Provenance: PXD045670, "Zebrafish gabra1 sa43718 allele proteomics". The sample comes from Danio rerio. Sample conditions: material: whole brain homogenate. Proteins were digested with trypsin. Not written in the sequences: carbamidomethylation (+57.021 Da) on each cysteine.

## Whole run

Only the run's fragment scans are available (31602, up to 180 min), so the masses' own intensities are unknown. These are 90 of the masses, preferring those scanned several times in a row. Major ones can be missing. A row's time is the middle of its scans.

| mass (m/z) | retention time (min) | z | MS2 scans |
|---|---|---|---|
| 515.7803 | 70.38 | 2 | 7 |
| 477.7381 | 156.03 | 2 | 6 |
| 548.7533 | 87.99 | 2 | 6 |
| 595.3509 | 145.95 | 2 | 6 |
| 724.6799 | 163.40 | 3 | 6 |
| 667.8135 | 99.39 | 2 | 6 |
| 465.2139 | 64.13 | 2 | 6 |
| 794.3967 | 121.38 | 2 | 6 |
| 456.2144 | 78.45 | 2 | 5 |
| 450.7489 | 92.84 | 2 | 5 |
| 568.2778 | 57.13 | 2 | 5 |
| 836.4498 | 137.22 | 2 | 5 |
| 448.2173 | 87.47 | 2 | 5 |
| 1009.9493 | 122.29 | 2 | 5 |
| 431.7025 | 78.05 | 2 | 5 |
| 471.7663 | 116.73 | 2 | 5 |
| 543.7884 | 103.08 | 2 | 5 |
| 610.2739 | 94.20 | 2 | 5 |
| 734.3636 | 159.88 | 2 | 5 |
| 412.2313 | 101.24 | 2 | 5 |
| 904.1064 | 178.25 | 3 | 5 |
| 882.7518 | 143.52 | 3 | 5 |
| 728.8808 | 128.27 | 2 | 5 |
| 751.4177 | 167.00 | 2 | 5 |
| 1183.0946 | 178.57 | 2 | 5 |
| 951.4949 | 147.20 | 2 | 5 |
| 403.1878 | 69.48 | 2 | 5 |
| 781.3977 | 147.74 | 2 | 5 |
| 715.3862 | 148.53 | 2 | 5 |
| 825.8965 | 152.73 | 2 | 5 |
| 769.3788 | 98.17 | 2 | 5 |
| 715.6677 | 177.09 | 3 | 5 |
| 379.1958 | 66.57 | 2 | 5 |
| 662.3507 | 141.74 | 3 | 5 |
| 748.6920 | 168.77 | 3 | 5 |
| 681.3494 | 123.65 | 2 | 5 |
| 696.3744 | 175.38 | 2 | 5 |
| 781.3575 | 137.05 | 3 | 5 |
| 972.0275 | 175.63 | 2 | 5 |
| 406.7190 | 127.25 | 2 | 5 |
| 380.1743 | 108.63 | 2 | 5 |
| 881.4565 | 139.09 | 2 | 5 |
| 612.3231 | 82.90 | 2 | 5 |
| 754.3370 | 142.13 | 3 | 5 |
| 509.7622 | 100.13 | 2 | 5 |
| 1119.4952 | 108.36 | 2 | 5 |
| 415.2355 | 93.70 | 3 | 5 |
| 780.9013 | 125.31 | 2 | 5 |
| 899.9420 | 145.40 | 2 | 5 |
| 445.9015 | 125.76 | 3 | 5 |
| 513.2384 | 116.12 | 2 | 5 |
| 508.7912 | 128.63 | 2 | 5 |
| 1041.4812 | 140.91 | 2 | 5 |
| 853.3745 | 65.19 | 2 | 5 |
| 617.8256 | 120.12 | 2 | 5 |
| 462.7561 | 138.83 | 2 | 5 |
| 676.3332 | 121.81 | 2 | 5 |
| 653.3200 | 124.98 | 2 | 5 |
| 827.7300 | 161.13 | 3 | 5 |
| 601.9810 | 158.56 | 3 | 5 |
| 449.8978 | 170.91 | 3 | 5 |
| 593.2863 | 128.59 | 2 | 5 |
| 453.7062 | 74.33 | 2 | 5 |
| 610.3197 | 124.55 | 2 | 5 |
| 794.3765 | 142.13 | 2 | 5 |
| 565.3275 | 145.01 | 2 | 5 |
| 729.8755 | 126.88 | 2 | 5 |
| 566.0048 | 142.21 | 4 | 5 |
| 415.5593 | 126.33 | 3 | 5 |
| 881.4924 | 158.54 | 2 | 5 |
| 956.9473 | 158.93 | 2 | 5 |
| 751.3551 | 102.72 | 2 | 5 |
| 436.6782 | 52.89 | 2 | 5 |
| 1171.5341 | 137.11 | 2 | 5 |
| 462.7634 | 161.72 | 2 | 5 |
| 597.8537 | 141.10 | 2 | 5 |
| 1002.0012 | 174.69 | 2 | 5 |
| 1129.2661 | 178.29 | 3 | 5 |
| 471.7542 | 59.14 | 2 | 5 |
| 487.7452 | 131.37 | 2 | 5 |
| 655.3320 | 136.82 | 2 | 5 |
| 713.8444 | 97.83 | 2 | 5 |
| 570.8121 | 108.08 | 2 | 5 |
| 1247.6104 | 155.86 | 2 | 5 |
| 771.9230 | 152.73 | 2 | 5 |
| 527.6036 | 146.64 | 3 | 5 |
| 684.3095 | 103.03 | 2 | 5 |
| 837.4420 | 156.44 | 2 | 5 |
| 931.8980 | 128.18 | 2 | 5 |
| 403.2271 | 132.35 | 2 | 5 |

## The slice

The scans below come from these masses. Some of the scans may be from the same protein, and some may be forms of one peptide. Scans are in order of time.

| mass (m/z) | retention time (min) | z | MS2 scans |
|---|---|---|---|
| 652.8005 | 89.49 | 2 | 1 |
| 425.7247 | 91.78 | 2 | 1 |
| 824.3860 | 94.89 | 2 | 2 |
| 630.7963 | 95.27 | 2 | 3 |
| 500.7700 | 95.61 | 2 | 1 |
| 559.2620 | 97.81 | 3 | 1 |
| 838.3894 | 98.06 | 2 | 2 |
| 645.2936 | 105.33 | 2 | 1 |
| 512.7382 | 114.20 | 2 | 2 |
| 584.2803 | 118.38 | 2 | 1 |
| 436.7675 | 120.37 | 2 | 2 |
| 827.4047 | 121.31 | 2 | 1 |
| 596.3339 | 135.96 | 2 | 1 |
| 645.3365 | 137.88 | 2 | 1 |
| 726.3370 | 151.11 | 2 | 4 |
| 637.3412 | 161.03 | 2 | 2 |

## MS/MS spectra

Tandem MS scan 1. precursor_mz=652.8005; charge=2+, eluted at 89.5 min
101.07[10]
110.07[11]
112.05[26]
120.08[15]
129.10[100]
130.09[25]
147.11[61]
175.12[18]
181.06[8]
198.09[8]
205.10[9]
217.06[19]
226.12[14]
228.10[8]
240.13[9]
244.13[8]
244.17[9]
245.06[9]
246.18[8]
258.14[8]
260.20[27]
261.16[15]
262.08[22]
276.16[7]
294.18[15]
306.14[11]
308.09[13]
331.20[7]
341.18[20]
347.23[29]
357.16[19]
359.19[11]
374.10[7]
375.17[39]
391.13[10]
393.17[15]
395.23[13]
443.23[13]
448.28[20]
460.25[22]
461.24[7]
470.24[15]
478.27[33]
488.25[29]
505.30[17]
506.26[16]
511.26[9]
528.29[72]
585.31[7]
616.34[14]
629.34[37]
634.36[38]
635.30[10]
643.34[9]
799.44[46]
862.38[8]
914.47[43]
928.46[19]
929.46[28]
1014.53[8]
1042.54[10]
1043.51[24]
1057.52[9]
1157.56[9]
Candidates, best first: {"M(+15.99)NEDGLTPQQR": 0.99}
Source protein: a variant or close relative of Visinin-like 1b (vsnl1b, Q5TZ35)
Annotation: 528.29 is y4 | 799.44 is y7 | 914.47 is y8 | 629.34 is y5 | 1043.51 is y9 | 262.08 is b2 | 175.12 is y1 | 101.07 is Imm-Q | 391.13 is b3 | 511.26 is y4-NH3 | 1157.56 is y10 | 245.06 is b2-NH3 | 198.09 is b2-CH4SO | 374.10 is b3-NH3

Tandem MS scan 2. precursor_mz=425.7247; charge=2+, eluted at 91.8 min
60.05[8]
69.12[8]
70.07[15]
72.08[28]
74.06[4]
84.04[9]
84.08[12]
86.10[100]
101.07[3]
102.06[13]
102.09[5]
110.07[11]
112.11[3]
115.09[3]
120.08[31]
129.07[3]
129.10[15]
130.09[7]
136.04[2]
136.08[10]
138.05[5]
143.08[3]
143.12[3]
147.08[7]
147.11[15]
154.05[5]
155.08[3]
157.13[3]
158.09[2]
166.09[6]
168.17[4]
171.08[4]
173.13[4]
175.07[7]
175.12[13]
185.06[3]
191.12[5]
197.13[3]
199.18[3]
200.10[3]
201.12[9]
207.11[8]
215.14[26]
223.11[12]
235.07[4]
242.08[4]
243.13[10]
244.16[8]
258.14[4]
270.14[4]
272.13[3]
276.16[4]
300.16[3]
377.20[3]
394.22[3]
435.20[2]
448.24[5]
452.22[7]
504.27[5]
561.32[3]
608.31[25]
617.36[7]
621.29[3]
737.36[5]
Candidates, best first: {"LEGVYNR": 0.99}
Source protein: Large ribosomal subunit protein eL33 (rpl35a, Q6DGM0)
Annotation: 86.10 is Imm-L/I | 72.08 is Imm-V | 215.14 is a2 | 608.31 is y5 | 175.12 is y1 | 102.06 is Imm-E | 243.13 is b2 | 136.08 is Imm-Y | 84.04 is Imm-E-H2O | 452.22 is y3 | 737.36 is y6 | 272.13 is y2-NH3 | 300.16 is b3 | 435.20 is y3-NH3 | 158.09 is y1-NH3

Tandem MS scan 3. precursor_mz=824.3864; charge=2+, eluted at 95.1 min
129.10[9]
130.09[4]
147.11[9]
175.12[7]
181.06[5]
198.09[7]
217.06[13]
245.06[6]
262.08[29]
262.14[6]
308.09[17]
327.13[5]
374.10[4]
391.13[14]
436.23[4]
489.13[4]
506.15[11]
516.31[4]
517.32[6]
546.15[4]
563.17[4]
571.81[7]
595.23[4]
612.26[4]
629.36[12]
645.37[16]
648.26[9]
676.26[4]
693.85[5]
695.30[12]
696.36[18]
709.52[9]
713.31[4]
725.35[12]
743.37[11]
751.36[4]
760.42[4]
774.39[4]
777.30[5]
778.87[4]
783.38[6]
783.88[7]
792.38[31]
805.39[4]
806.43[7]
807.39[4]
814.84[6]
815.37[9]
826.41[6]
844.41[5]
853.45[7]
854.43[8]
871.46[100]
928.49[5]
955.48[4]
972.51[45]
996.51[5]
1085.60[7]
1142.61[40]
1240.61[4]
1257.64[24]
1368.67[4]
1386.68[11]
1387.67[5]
Candidates, best first: {"M(+15.99)NEDGLTPEQRVDK": 0.99}
Source protein: a variant or close relative of Visinin-like 1b (vsnl1b, Q5TZ35)
Annotation: 871.46 is y7 | 972.51 is y8 | 1142.61 is y10 | 792.38 is precursor-CH4SO(2+) | 262.08 is b2 | 1257.64 is y11 | 645.37 is y5 | 391.13 is b3 | 725.35 is internal PEQRVD | 506.15 is b4 | 1386.68 is y12 | 147.11 is y1 | 648.26 is a6 | 129.10 is y1-H2O | 854.43 is y7-NH3 | 1085.60 is y9 | 571.81 is y10(2+) | 853.45 is y7-H2O | 198.09 is b2-CH4SO | 262.14 is y2 | 245.06 is b2-NH3 | 327.13 is b3-CH4SO | 777.30 is b7 | 693.85 is y12(2+) | 374.10 is b3-NH3 | 612.26 is b6-CH4SO | 489.13 is b4-NH3 | 713.31 is b7-CH4SO | 1240.61 is y11-NH3 | 130.09 is y1-NH3 | 676.26 is b6 | 563.17 is b5 | 955.48 is y8-NH3 | 1368.67 is y12-H2O | 546.15 is b5-NH3 | 436.23 is y7(2+)

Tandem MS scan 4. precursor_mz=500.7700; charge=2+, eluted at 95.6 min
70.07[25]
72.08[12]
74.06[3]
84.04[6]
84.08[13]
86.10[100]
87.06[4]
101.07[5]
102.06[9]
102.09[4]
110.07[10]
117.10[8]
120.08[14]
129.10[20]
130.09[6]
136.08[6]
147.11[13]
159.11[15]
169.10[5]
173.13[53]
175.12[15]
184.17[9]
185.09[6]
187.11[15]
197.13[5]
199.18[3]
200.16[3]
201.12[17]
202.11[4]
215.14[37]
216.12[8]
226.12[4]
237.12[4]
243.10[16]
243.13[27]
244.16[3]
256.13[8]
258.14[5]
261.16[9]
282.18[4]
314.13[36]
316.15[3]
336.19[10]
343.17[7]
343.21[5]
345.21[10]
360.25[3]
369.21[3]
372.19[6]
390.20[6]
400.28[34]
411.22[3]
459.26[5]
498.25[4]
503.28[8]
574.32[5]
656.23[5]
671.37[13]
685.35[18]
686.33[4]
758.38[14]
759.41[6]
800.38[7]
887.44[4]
Candidates, best first: {"IESPAIENK": 0.99}
Source protein: RPE-retinal G protein-coupled receptor (rgra, Q567Y2)
Annotation: 86.10 is Imm-L/I | 215.14 is a2 | 314.13 is internal ESP | 243.13 is b2 | 70.07 is Imm-P | 129.10 is y1-H2O | 147.11 is y1 | 84.08 is Imm-K-NH3 | 671.37 is y6 | 336.19 is y6(2+) | 261.16 is y2 | 102.06 is Imm-E | 503.28 is y4 | 256.13 is internal SPA | 130.09 is y1-NH3 | 390.20 is y3 | 372.19 is y3-H2O | 84.04 is Imm-E-H2O | 574.32 is y5 | 87.06 is Imm-N | 282.18 is internal PAI | 887.44 is y8 | 411.22 is internal PAIE | 369.21 is internal SPAI

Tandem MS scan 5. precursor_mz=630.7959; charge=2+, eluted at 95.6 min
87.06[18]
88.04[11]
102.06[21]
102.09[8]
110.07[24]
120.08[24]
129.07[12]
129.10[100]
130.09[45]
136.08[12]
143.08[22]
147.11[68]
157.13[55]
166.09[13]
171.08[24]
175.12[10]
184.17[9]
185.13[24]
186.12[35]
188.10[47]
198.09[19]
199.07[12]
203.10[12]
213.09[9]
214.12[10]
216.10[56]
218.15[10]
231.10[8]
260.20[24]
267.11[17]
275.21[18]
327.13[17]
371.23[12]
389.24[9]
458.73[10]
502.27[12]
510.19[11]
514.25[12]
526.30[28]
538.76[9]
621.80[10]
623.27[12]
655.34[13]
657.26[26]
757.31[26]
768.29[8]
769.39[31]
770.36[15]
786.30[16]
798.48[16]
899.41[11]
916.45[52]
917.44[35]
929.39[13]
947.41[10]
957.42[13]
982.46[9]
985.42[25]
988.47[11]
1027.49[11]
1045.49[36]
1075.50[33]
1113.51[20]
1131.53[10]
Candidates, best first: {"NTEFNEHELK": 0.99}
Source protein: Visinin-like 1b (vsnl1b, Q5TZ35)
Annotation: 129.10 is y1-H2O | 147.11 is y1 | 216.10 is b2 | 916.45 is y7 | 188.10 is a2 | 130.09 is y1-NH3 | 1045.49 is y8 | 769.39 is y6 | 526.30 is y4 | 120.08 is Imm-F | 260.20 is y2 | 110.07 is Imm-H | 102.06 is Imm-E | 198.09 is b2-H2O | 87.06 is a1 | 267.11 is internal EH | 327.13 is b3-H2O | 655.34 is y5 | 199.07 is b2-NH3 | 203.10 is internal TE-CO | 371.23 is y3-H2O | 510.19 is internal NEHE | 458.73 is y7(2+) | 389.24 is y3 | 213.09 is internal TE-H2O | 231.10 is internal TE

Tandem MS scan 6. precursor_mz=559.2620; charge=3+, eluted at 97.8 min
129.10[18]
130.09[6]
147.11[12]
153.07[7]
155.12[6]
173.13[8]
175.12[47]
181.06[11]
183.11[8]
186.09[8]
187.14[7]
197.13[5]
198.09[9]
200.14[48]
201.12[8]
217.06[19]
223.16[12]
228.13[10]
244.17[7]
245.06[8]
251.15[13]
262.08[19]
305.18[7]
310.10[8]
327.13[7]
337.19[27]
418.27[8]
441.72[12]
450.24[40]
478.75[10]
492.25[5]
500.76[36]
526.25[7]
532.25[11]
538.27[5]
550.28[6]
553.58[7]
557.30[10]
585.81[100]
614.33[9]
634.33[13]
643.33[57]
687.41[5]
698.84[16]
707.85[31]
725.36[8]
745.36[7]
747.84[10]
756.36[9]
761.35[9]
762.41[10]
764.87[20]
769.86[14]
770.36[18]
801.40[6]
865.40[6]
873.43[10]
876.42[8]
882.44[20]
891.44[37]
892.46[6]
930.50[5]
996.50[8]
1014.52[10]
Candidates, best first: {"M(+15.99)NEDGLTPEQRVDR": 0.99}
Source protein: Visinin-like 1b (vsnl1b, Q5TZ35)
Annotation: 585.81 is y10(2+) | 643.33 is y11(2+) | 175.12 is y1 | 450.24 is y7(2+) | 500.76 is y8(2+) | 707.85 is y12(2+) | 337.19 is y5(2+) | 882.44 is y7-NH3 | 764.87 is y13(2+) | 262.08 is b2 | 698.84 is y12-H2O(2+) | 441.72 is y7-NH3(2+) | 557.30 is y9(2+) | 756.36 is y13-NH3(2+) | 198.09 is b2-CH4SO | 245.06 is b2-NH3 | 725.36 is internal PEQRVD | 327.13 is b3-CH4SO | 553.58 is precursor-NH3(3+) | 492.25 is y8-NH3(2+)

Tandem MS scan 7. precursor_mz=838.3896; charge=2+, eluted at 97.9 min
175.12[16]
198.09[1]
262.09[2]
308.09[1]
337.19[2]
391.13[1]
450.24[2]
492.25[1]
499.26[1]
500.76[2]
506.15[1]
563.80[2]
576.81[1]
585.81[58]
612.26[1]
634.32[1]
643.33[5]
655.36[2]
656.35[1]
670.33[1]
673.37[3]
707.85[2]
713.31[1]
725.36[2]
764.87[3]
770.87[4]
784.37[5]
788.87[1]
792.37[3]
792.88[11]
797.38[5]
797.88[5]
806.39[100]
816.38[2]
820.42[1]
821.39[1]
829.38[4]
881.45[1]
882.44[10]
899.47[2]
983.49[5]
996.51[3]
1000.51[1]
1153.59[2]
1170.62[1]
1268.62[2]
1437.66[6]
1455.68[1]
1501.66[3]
The same neutral mass as scan 6, in a different charge state and at about the same time. Shared peaks include scan 6's b2, y1, y7(2+), y8(2+), y10(2+), y11(2+), y12(2+) and y13(2+).
Candidates, best first: {"M(+15.99)NEDGLTPEQRVDR": 0.99}
Source protein: Visinin-like 1b (vsnl1b, Q5TZ35)
Annotation: 806.39 is precursor-CH4SO(2+) | 585.81 is y10(2+) | 175.12 is y1 | 882.44 is y7-NH3 | 1437.66 is b13-CH4SO | 643.33 is y11(2+) | 983.49 is y8-NH3 | 829.38 is precursor-H2O(2+) | 1501.66 is b13 | 673.37 is y5 | 764.87 is y13(2+) | 450.24 is y7(2+) | 899.47 is y7 | 500.76 is y8(2+) | 1153.59 is y10-NH3 | 262.09 is b2 | 655.36 is y5-H2O | 707.85 is y12(2+) | 725.36 is internal PEQRVD | 1268.62 is y11-NH3 | 391.13 is b3 | 506.15 is b4 | 656.35 is y5-NH3 | 612.26 is b6-CH4SO | 576.81 is y10-H2O(2+) | 634.32 is y11-H2O(2+) | 713.31 is b7-CH4SO | 492.25 is y8-NH3(2+) | 198.09 is b2-CH4SO | 499.26 is internal QRVD | 1170.62 is y10 | 1000.51 is y8

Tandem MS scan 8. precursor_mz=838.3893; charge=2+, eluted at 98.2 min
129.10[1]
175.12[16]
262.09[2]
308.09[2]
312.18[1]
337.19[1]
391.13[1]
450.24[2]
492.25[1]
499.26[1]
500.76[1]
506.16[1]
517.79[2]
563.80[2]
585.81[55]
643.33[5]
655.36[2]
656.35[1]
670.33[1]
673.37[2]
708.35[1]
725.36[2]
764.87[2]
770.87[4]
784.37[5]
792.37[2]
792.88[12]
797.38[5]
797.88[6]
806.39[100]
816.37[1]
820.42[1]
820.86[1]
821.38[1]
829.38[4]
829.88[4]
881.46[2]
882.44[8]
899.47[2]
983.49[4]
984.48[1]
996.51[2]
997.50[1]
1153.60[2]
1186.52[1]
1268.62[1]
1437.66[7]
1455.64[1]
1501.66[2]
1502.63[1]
The same neutral mass as scan 6, at another charge and at about the same time. The peaks in common include scan 6's b2, y1, y7(2+), y8(2+), y10(2+), y11(2+) and y13(2+).
Candidates, best first: {"M(+15.99)NEDGLTPEQRVDR": 0.99}
Source protein: Visinin-like 1b (vsnl1b, Q5TZ35)
Annotation: 806.39 is precursor-CH4SO(2+) | 585.81 is y10(2+) | 175.12 is y1 | 882.44 is y7-NH3 | 1437.66 is b13-CH4SO | 643.33 is y11(2+) | 829.88 is precursor-NH3(2+) | 983.49 is y8-NH3 | 829.38 is precursor-H2O(2+) | 450.24 is y7(2+) | 1501.66 is b13 | 673.37 is y5 | 899.47 is y7 | 764.87 is y13(2+) | 262.09 is b2 | 655.36 is y5-H2O | 1153.60 is y10-NH3 | 881.46 is y7-H2O | 725.36 is internal PEQRVD | 1268.62 is y11-NH3 | 492.25 is y8-NH3(2+) | 500.76 is y8(2+) | 391.13 is b3 | 506.16 is b4 | 499.26 is internal QRVD | 656.35 is y5-NH3

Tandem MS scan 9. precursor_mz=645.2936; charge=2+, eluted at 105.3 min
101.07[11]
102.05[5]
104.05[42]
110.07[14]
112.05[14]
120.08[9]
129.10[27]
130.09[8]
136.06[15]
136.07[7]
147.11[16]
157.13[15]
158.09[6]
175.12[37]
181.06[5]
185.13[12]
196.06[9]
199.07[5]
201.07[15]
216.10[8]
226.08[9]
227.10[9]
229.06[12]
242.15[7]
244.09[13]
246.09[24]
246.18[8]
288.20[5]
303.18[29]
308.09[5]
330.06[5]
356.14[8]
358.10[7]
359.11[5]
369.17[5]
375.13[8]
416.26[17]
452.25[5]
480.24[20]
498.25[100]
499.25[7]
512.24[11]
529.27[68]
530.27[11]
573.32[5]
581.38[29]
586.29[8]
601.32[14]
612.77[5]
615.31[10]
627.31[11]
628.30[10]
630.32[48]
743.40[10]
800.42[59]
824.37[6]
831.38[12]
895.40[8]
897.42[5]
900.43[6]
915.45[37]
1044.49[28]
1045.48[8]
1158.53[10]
Candidates, best first: {"MNEDGLTPEQR": 0.99}
Source protein: Visinin-like 1b (vsnl1b, Q5TZ35)
Annotation: 529.27 is y4 | 800.42 is y7 | 630.32 is y5 | 104.05 is Imm-M | 915.45 is y8 | 175.12 is y1 | 303.18 is y2 | 1044.49 is y9 | 246.09 is b2 | 244.09 is internal NE | 229.06 is b2-NH3 | 101.07 is Imm-Q | 512.24 is y4-NH3 | 743.40 is y6 | 1158.53 is y10 | 226.08 is internal NE-H2O | 227.10 is internal PE | 375.13 is b3 | 216.10 is internal NE-CO | 358.10 is b3-NH3 | 158.09 is y1-NH3 | 102.05 is Imm-E

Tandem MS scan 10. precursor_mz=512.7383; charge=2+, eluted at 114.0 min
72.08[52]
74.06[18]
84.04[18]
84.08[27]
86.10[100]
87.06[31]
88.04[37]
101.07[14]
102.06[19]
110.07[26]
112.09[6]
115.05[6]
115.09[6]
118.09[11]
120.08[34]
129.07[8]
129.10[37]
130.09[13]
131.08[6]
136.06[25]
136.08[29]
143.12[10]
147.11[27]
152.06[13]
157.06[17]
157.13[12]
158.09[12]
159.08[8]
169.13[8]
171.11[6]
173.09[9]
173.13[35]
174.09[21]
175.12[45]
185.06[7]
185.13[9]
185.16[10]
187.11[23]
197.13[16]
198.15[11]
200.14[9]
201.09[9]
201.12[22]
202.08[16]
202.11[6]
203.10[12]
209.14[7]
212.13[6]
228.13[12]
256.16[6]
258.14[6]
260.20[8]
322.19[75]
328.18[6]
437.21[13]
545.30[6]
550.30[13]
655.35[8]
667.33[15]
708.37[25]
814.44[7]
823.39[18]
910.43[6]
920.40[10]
Candidates, best first: {"NSDGTIDFR": 0.99}
Source protein: Visinin-like 1b (vsnl1b, Q5TZ35)
Annotation: 86.10 is Imm-L/I | 322.19 is y2 | 175.12 is y1 | 88.04 is Imm-D | 120.08 is Imm-F | 87.06 is a1 | 708.37 is y6 | 174.09 is a2 | 823.39 is y7 | 74.06 is Imm-T | 202.08 is b2 | 437.21 is y3 | 550.30 is y4 | 158.09 is y1-NH3 | 185.06 is b2-NH3 | 112.09 is Imm-R-NH3 | 910.43 is y8

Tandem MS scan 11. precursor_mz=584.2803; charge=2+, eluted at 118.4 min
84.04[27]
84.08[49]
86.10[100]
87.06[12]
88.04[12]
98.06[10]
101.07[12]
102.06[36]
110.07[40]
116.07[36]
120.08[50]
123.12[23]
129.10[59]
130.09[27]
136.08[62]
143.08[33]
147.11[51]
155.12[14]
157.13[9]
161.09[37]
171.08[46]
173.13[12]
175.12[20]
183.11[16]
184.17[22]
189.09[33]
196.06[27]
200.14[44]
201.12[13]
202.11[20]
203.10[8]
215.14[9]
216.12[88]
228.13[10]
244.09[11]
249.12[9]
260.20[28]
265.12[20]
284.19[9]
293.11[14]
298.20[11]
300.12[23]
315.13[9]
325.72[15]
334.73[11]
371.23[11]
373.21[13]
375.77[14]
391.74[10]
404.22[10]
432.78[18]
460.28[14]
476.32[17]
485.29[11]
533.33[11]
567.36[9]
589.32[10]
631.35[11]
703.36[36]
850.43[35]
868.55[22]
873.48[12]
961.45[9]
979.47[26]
Candidates, best first: {"STEFNEAELK": 0.99}
Source protein: a variant or close relative of Visinin-like 1b (vsnl1b, Q5TZ35)
Annotation: 86.10 is Imm-L/I | 129.10 is y1-H2O | 147.11 is y1 | 120.08 is Imm-F | 84.08 is Imm-K-NH3 | 171.08 is b2-H2O | 161.09 is a2 | 703.36 is y6 | 102.06 is Imm-E | 850.43 is y7 | 189.09 is b2 | 260.20 is y2 | 130.09 is y1-NH3 | 84.04 is Imm-E-H2O | 979.47 is y8 | 300.12 is b3-H2O | 460.28 is y4 | 87.06 is Imm-N | 371.23 is y3-H2O | 589.32 is y5 | 961.45 is y8-H2O | 315.13 is internal NEA

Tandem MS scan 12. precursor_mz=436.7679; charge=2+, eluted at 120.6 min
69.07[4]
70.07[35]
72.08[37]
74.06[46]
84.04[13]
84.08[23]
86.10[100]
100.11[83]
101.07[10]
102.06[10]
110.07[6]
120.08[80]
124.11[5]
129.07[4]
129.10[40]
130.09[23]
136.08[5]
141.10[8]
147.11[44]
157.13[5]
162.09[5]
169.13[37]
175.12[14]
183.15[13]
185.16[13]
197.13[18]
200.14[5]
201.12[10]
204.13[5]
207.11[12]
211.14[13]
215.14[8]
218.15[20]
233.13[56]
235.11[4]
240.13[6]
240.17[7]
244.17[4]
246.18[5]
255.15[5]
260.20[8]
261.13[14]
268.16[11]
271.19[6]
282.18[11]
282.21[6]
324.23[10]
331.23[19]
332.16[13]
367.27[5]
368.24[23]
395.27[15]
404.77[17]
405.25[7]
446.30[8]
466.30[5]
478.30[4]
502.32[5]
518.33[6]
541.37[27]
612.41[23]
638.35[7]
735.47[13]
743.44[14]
Candidates, best first: {"M(+15.99)IAPILAK": 0.99}
Source protein: RPE-retinal G protein-coupled receptor (rgra, Q567Y2)
Annotation: 86.10 is Imm-L/I | 233.13 is a2 | 147.11 is y1 | 129.10 is y1-H2O | 70.07 is Imm-P | 541.37 is y5 | 130.09 is y1-NH3 | 612.41 is y6 | 84.08 is Imm-K-NH3 | 218.15 is y2 | 331.23 is y3 | 197.13 is b2-CH4SO | 404.77 is precursor-CH4SO(2+) | 395.27 is internal IAPI | 261.13 is b2 | 332.16 is b3 | 268.16 is b3-CH4SO | 282.18 is internal IAP | 201.12 is y2-NH3 | 324.23 is internal PIL | 271.19 is y5(2+) | 200.14 is y2-H2O | 478.30 is b5-CH4SO

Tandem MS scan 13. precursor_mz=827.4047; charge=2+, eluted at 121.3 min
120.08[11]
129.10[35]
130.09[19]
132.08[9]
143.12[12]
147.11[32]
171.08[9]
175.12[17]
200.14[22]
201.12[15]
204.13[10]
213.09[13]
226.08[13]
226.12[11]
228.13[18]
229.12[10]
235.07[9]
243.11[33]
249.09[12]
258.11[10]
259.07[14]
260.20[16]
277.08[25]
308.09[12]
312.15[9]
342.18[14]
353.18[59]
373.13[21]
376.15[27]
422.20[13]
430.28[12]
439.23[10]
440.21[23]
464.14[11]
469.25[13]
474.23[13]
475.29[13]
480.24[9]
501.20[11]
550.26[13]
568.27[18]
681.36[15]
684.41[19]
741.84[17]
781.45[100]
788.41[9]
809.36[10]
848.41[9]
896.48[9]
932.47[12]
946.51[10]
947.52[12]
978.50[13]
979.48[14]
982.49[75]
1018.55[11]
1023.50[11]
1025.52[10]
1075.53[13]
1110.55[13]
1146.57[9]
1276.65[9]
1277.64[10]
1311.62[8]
Candidates, best first: {"DLNGTQEDPPGGGAVVK": 0.90}
Source protein: Actin-histidine N-methyltransferase (setd3, Q7SXS7)
Annotation: 781.45 is y9 | 129.10 is y1-H2O | 147.11 is y1 | 130.09 is y1-NH3 | 201.12 is a2 | 1025.52 is y11 | 229.12 is b2 | 896.48 is y10

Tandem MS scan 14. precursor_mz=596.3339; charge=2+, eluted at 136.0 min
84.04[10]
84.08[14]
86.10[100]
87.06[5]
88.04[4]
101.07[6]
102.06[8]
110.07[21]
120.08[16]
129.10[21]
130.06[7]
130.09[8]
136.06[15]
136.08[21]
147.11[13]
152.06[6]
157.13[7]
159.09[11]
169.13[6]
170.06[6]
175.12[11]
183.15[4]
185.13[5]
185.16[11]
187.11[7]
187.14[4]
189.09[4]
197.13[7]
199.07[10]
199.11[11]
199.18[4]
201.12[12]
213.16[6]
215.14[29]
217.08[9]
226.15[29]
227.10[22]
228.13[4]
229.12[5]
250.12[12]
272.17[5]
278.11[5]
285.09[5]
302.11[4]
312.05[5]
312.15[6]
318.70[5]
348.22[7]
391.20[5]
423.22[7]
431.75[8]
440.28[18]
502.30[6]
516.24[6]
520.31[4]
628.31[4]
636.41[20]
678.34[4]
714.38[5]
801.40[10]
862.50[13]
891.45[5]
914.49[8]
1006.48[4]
Candidates, best first: {"TLDSSKAQTLK": 0.50}
Source protein: Uncharacterized protein sorbs2a isoform X1 (sorbs2a, A0AC58JH84), if the peptide is right
Annotation: 86.10 is Imm-L/I | 215.14 is b2 | 129.10 is y1-H2O | 84.08 is Imm-K-NH3 | 862.50 is y8 | 147.11 is y1 | 84.04 is Imm-Q-NH3 | 431.75 is y8(2+) | 130.09 is y1-NH3 | 197.13 is b2-H2O | 101.07 is Imm-Q | 312.15 is b3-H2O | 187.14 is a2 | 88.04 is Imm-D

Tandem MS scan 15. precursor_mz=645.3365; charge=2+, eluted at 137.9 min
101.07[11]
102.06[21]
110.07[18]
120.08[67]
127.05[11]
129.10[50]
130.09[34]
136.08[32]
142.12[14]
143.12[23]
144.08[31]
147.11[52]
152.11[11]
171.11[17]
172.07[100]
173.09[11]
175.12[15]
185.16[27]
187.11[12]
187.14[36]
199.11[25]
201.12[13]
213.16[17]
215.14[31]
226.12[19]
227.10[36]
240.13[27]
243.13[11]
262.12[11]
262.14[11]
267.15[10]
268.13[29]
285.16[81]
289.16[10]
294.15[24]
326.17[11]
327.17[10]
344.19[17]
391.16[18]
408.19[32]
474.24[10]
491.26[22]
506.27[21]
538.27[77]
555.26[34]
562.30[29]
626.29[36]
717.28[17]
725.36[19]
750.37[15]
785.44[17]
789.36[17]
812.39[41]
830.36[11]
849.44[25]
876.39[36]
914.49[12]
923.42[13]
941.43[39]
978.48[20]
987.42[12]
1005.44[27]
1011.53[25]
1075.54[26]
Candidates, best first: {"LTPEVM(+15.99)EDLVK": 0.99}
Source protein: Visinin-like 1b (vsnl1b, Q5TZ35)
Annotation: 538.27 is y9(2+) | 147.11 is y1 | 129.10 is y1-H2O | 187.14 is a2 | 130.09 is y1-NH3 | 215.14 is b2 | 1075.54 is y9 | 849.44 is y7 | 1011.53 is y9-CH4SO | 506.27 is y9-CH4SO(2+) | 102.06 is Imm-E | 978.48 is y8 | 785.44 is y7-CH4SO | 750.37 is y6 | 914.49 is y8-CH4SO
Probably co-isolated: NGLESYAFNM(+15.99)K, charge 2, m/z 645.29; its peaks: 172.07 is b2 | 285.16 is b3 | 294.15 is y2 | 408.19 is y3 | 555.26 is y4 | 626.29 is y5 | 789.36 is y6 | 876.39 is y7 | 1005.44 is y8

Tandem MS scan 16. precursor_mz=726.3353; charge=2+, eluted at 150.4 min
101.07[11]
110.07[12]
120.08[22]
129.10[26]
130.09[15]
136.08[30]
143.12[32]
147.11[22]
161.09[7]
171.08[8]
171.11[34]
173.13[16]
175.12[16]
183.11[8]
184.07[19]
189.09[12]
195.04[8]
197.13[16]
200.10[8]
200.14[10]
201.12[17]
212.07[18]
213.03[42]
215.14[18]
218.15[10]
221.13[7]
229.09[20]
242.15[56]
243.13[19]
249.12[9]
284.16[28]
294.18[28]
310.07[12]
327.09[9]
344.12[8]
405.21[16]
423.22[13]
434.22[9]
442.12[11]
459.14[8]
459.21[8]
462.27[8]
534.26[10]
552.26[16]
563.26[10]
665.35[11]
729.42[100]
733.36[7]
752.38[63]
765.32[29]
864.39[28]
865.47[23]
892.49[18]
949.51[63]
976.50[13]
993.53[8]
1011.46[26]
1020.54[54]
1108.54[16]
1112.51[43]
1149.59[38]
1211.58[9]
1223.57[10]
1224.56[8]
Candidates, best first: {"NNDDQISLEEFK": 0.99}
Source protein: a variant or close relative of Visinin-like 1b (vsnl1b, Q5TZ35)
Annotation: 752.38 is y6 | 294.18 is y2 | 129.10 is y1-H2O | 865.47 is y7 | 120.08 is Imm-F | 147.11 is y1 | 229.09 is b2 | 212.07 is b2-NH3 | 405.21 is y3-H2O | 1108.54 is y9 | 552.26 is y4 | 130.09 is y1-NH3 | 976.50 is y8-NH3 | 423.22 is y3 | 442.12 is b4-NH3 | 101.07 is Imm-Q | 665.35 is y5 | 1223.57 is y10 | 534.26 is y4-H2O | 327.09 is b3-NH3 | 344.12 is b3 | 459.14 is b4 | 993.53 is y8 | 459.21 is internal SLEE
Probably co-isolated: GLAVTFVSDETDAK, charge 2, m/z 726.86; its peaks: 171.11 is b2 | 218.15 is y2 | 242.15 is b3 | 434.22 is y4 | 563.26 is y5 | 765.32 is y7 | 864.39 is y8 | 1011.46 is y9 | 1112.51 is y10 | 1211.58 is y11

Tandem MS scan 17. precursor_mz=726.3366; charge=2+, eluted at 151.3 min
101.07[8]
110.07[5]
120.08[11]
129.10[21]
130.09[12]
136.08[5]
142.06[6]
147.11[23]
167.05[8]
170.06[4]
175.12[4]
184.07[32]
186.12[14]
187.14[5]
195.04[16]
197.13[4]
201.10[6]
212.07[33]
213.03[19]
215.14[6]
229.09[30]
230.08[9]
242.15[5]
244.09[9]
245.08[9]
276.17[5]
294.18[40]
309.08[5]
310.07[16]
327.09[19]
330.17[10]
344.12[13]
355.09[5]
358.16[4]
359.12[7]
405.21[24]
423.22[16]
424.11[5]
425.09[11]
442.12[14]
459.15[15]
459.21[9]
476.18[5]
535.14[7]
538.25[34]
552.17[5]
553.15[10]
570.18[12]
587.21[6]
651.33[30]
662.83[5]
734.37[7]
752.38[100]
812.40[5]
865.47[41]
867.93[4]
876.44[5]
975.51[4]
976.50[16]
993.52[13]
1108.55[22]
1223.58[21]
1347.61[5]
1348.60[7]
Candidates, best first: {"NNDDQITLDEFK": 0.99}
Source protein: Visinin-like 1b (vsnl1b, Q5TZ35)
Annotation: 752.38 is y6 | 865.47 is y7 | 294.18 is y2 | 538.25 is y4 | 212.07 is b2-NH3 | 651.33 is y5 | 229.09 is b2 | 405.21 is y3-H2O | 147.11 is y1 | 1108.55 is y9 | 1223.58 is y10 | 129.10 is y1-H2O | 327.09 is b3-NH3 | 423.22 is y3 | 976.50 is y8-NH3 | 459.15 is b4 | 442.12 is b4-NH3 | 993.52 is y8 | 344.12 is b3 | 130.09 is y1-NH3 | 570.18 is b5-NH3 | 120.08 is Imm-F | 330.17 is internal TLD | 230.08 is internal ND | 245.08 is internal DE | 244.09 is internal DQ | 459.21 is internal TLDE | 101.07 is Imm-Q | 359.12 is internal DDQ | 734.37 is y6-H2O | 215.14 is internal IT | 587.21 is b5 | 201.10 is a2 | 276.17 is y2-H2O | 187.14 is internal IT-CO | 242.15 is internal QI | 197.13 is internal IT-H2O | 975.51 is y8-H2O | 358.16 is internal LDE

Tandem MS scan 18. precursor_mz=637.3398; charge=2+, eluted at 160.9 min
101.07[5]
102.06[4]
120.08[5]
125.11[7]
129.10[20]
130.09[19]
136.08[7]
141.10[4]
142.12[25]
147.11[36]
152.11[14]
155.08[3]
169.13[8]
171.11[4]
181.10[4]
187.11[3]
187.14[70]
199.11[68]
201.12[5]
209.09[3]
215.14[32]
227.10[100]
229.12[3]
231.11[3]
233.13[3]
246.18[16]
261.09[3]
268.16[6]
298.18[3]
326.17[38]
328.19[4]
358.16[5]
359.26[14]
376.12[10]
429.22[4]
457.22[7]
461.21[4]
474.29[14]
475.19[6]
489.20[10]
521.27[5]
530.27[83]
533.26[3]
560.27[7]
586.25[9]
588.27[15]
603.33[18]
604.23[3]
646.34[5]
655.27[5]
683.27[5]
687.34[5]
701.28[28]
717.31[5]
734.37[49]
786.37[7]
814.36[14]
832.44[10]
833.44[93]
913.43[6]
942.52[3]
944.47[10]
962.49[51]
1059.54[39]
Against scan 15, the neutral mass is about 15.99 Da lighter. Shared peaks include scan 15's b2 and y1. Moved by the same mass, divided by the ion's charge: that scan's y6 to 734.37, y7 to 833.44, y8 to 962.49, y9 to 1059.54, y9(2+) to 530.27.
Candidates, best first: {"LTPEVMEDLVK": 0.99}
Source protein: Visinin-like 1b (vsnl1b, Q5TZ35)
Annotation: 227.10 is internal PE | 833.44 is y7 | 530.27 is y9(2+) | 187.14 is a2 | 199.11 is internal TP | 962.49 is y8 | 734.37 is y6 | 1059.54 is y9 | 326.17 is internal PEV | 147.11 is y1 | 215.14 is b2 | 701.28 is internal PEVMED | 129.10 is y1-H2O | 130.09 is y1-NH3 | 603.33 is y5 | 246.18 is y2 | 474.29 is y4 | 359.26 is y3 | 376.12 is internal MED | 944.47 is y8-H2O | 489.20 is internal EVME | 586.25 is internal PEVME | 475.19 is internal VMED | 358.16 is internal EDL | 521.27 is y9-H2O(2+) | 201.12 is internal EV-CO | 102.06 is Imm-E | 181.10 is internal TP-H2O | 171.11 is internal TP-CO | 328.19 is internal DLV | 261.09 is internal ME | 229.12 is internal EV | 209.09 is internal PE-H2O | 231.11 is internal VM

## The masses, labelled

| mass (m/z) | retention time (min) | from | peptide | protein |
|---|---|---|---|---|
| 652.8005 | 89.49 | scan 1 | M(+15.99)NEDGLTPQQR | a variant or close relative of vsnl1b |
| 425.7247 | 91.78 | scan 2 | LEGVYNR | rpl35a |
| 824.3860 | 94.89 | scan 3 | M(+15.99)NEDGLTPEQRVDK | a variant or close relative of vsnl1b |
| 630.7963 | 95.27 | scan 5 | NTEFNEHELK | vsnl1b |
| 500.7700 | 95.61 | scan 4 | IESPAIENK | rgra |
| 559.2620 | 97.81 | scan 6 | M(+15.99)NEDGLTPEQRVDR | vsnl1b |
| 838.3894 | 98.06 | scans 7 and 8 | M(+15.99)NEDGLTPEQRVDR | vsnl1b |
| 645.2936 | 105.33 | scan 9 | MNEDGLTPEQR | vsnl1b |
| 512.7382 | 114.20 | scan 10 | NSDGTIDFR | vsnl1b |
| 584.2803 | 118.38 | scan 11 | STEFNEAELK | a variant or close relative of vsnl1b |
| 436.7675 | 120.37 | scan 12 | M(+15.99)IAPILAK | rgra |
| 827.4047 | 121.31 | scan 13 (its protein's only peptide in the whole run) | DLNGTQEDPPGGGAVVK | setd3 (rests on one peptide) |
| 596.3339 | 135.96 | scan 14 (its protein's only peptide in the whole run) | TLDSSKAQTLK (only a guess) | sorbs2a, if the peptide is right (rests on one peptide) |
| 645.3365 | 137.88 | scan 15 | LTPEVM(+15.99)EDLVK | vsnl1b |
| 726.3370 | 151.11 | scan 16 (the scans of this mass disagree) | NNDDQISLEEFK | a variant or close relative of vsnl1b |
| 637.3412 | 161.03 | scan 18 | LTPEVMEDLVK | vsnl1b |

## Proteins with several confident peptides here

- Scans 1, 3, 5, 6, 7, 8, 9, 10, 11, 15, 16, 17 and 18: 10 peptides of Visinin-like 1b (vsnl1b, Q5TZ35) or of its close relatives.
- Scans 4 and 12: 2 peptides of RPE-retinal G protein-coupled receptor (rgra, Q567Y2). These scans cover residues 248-255 and 285-293 of its 295 residues.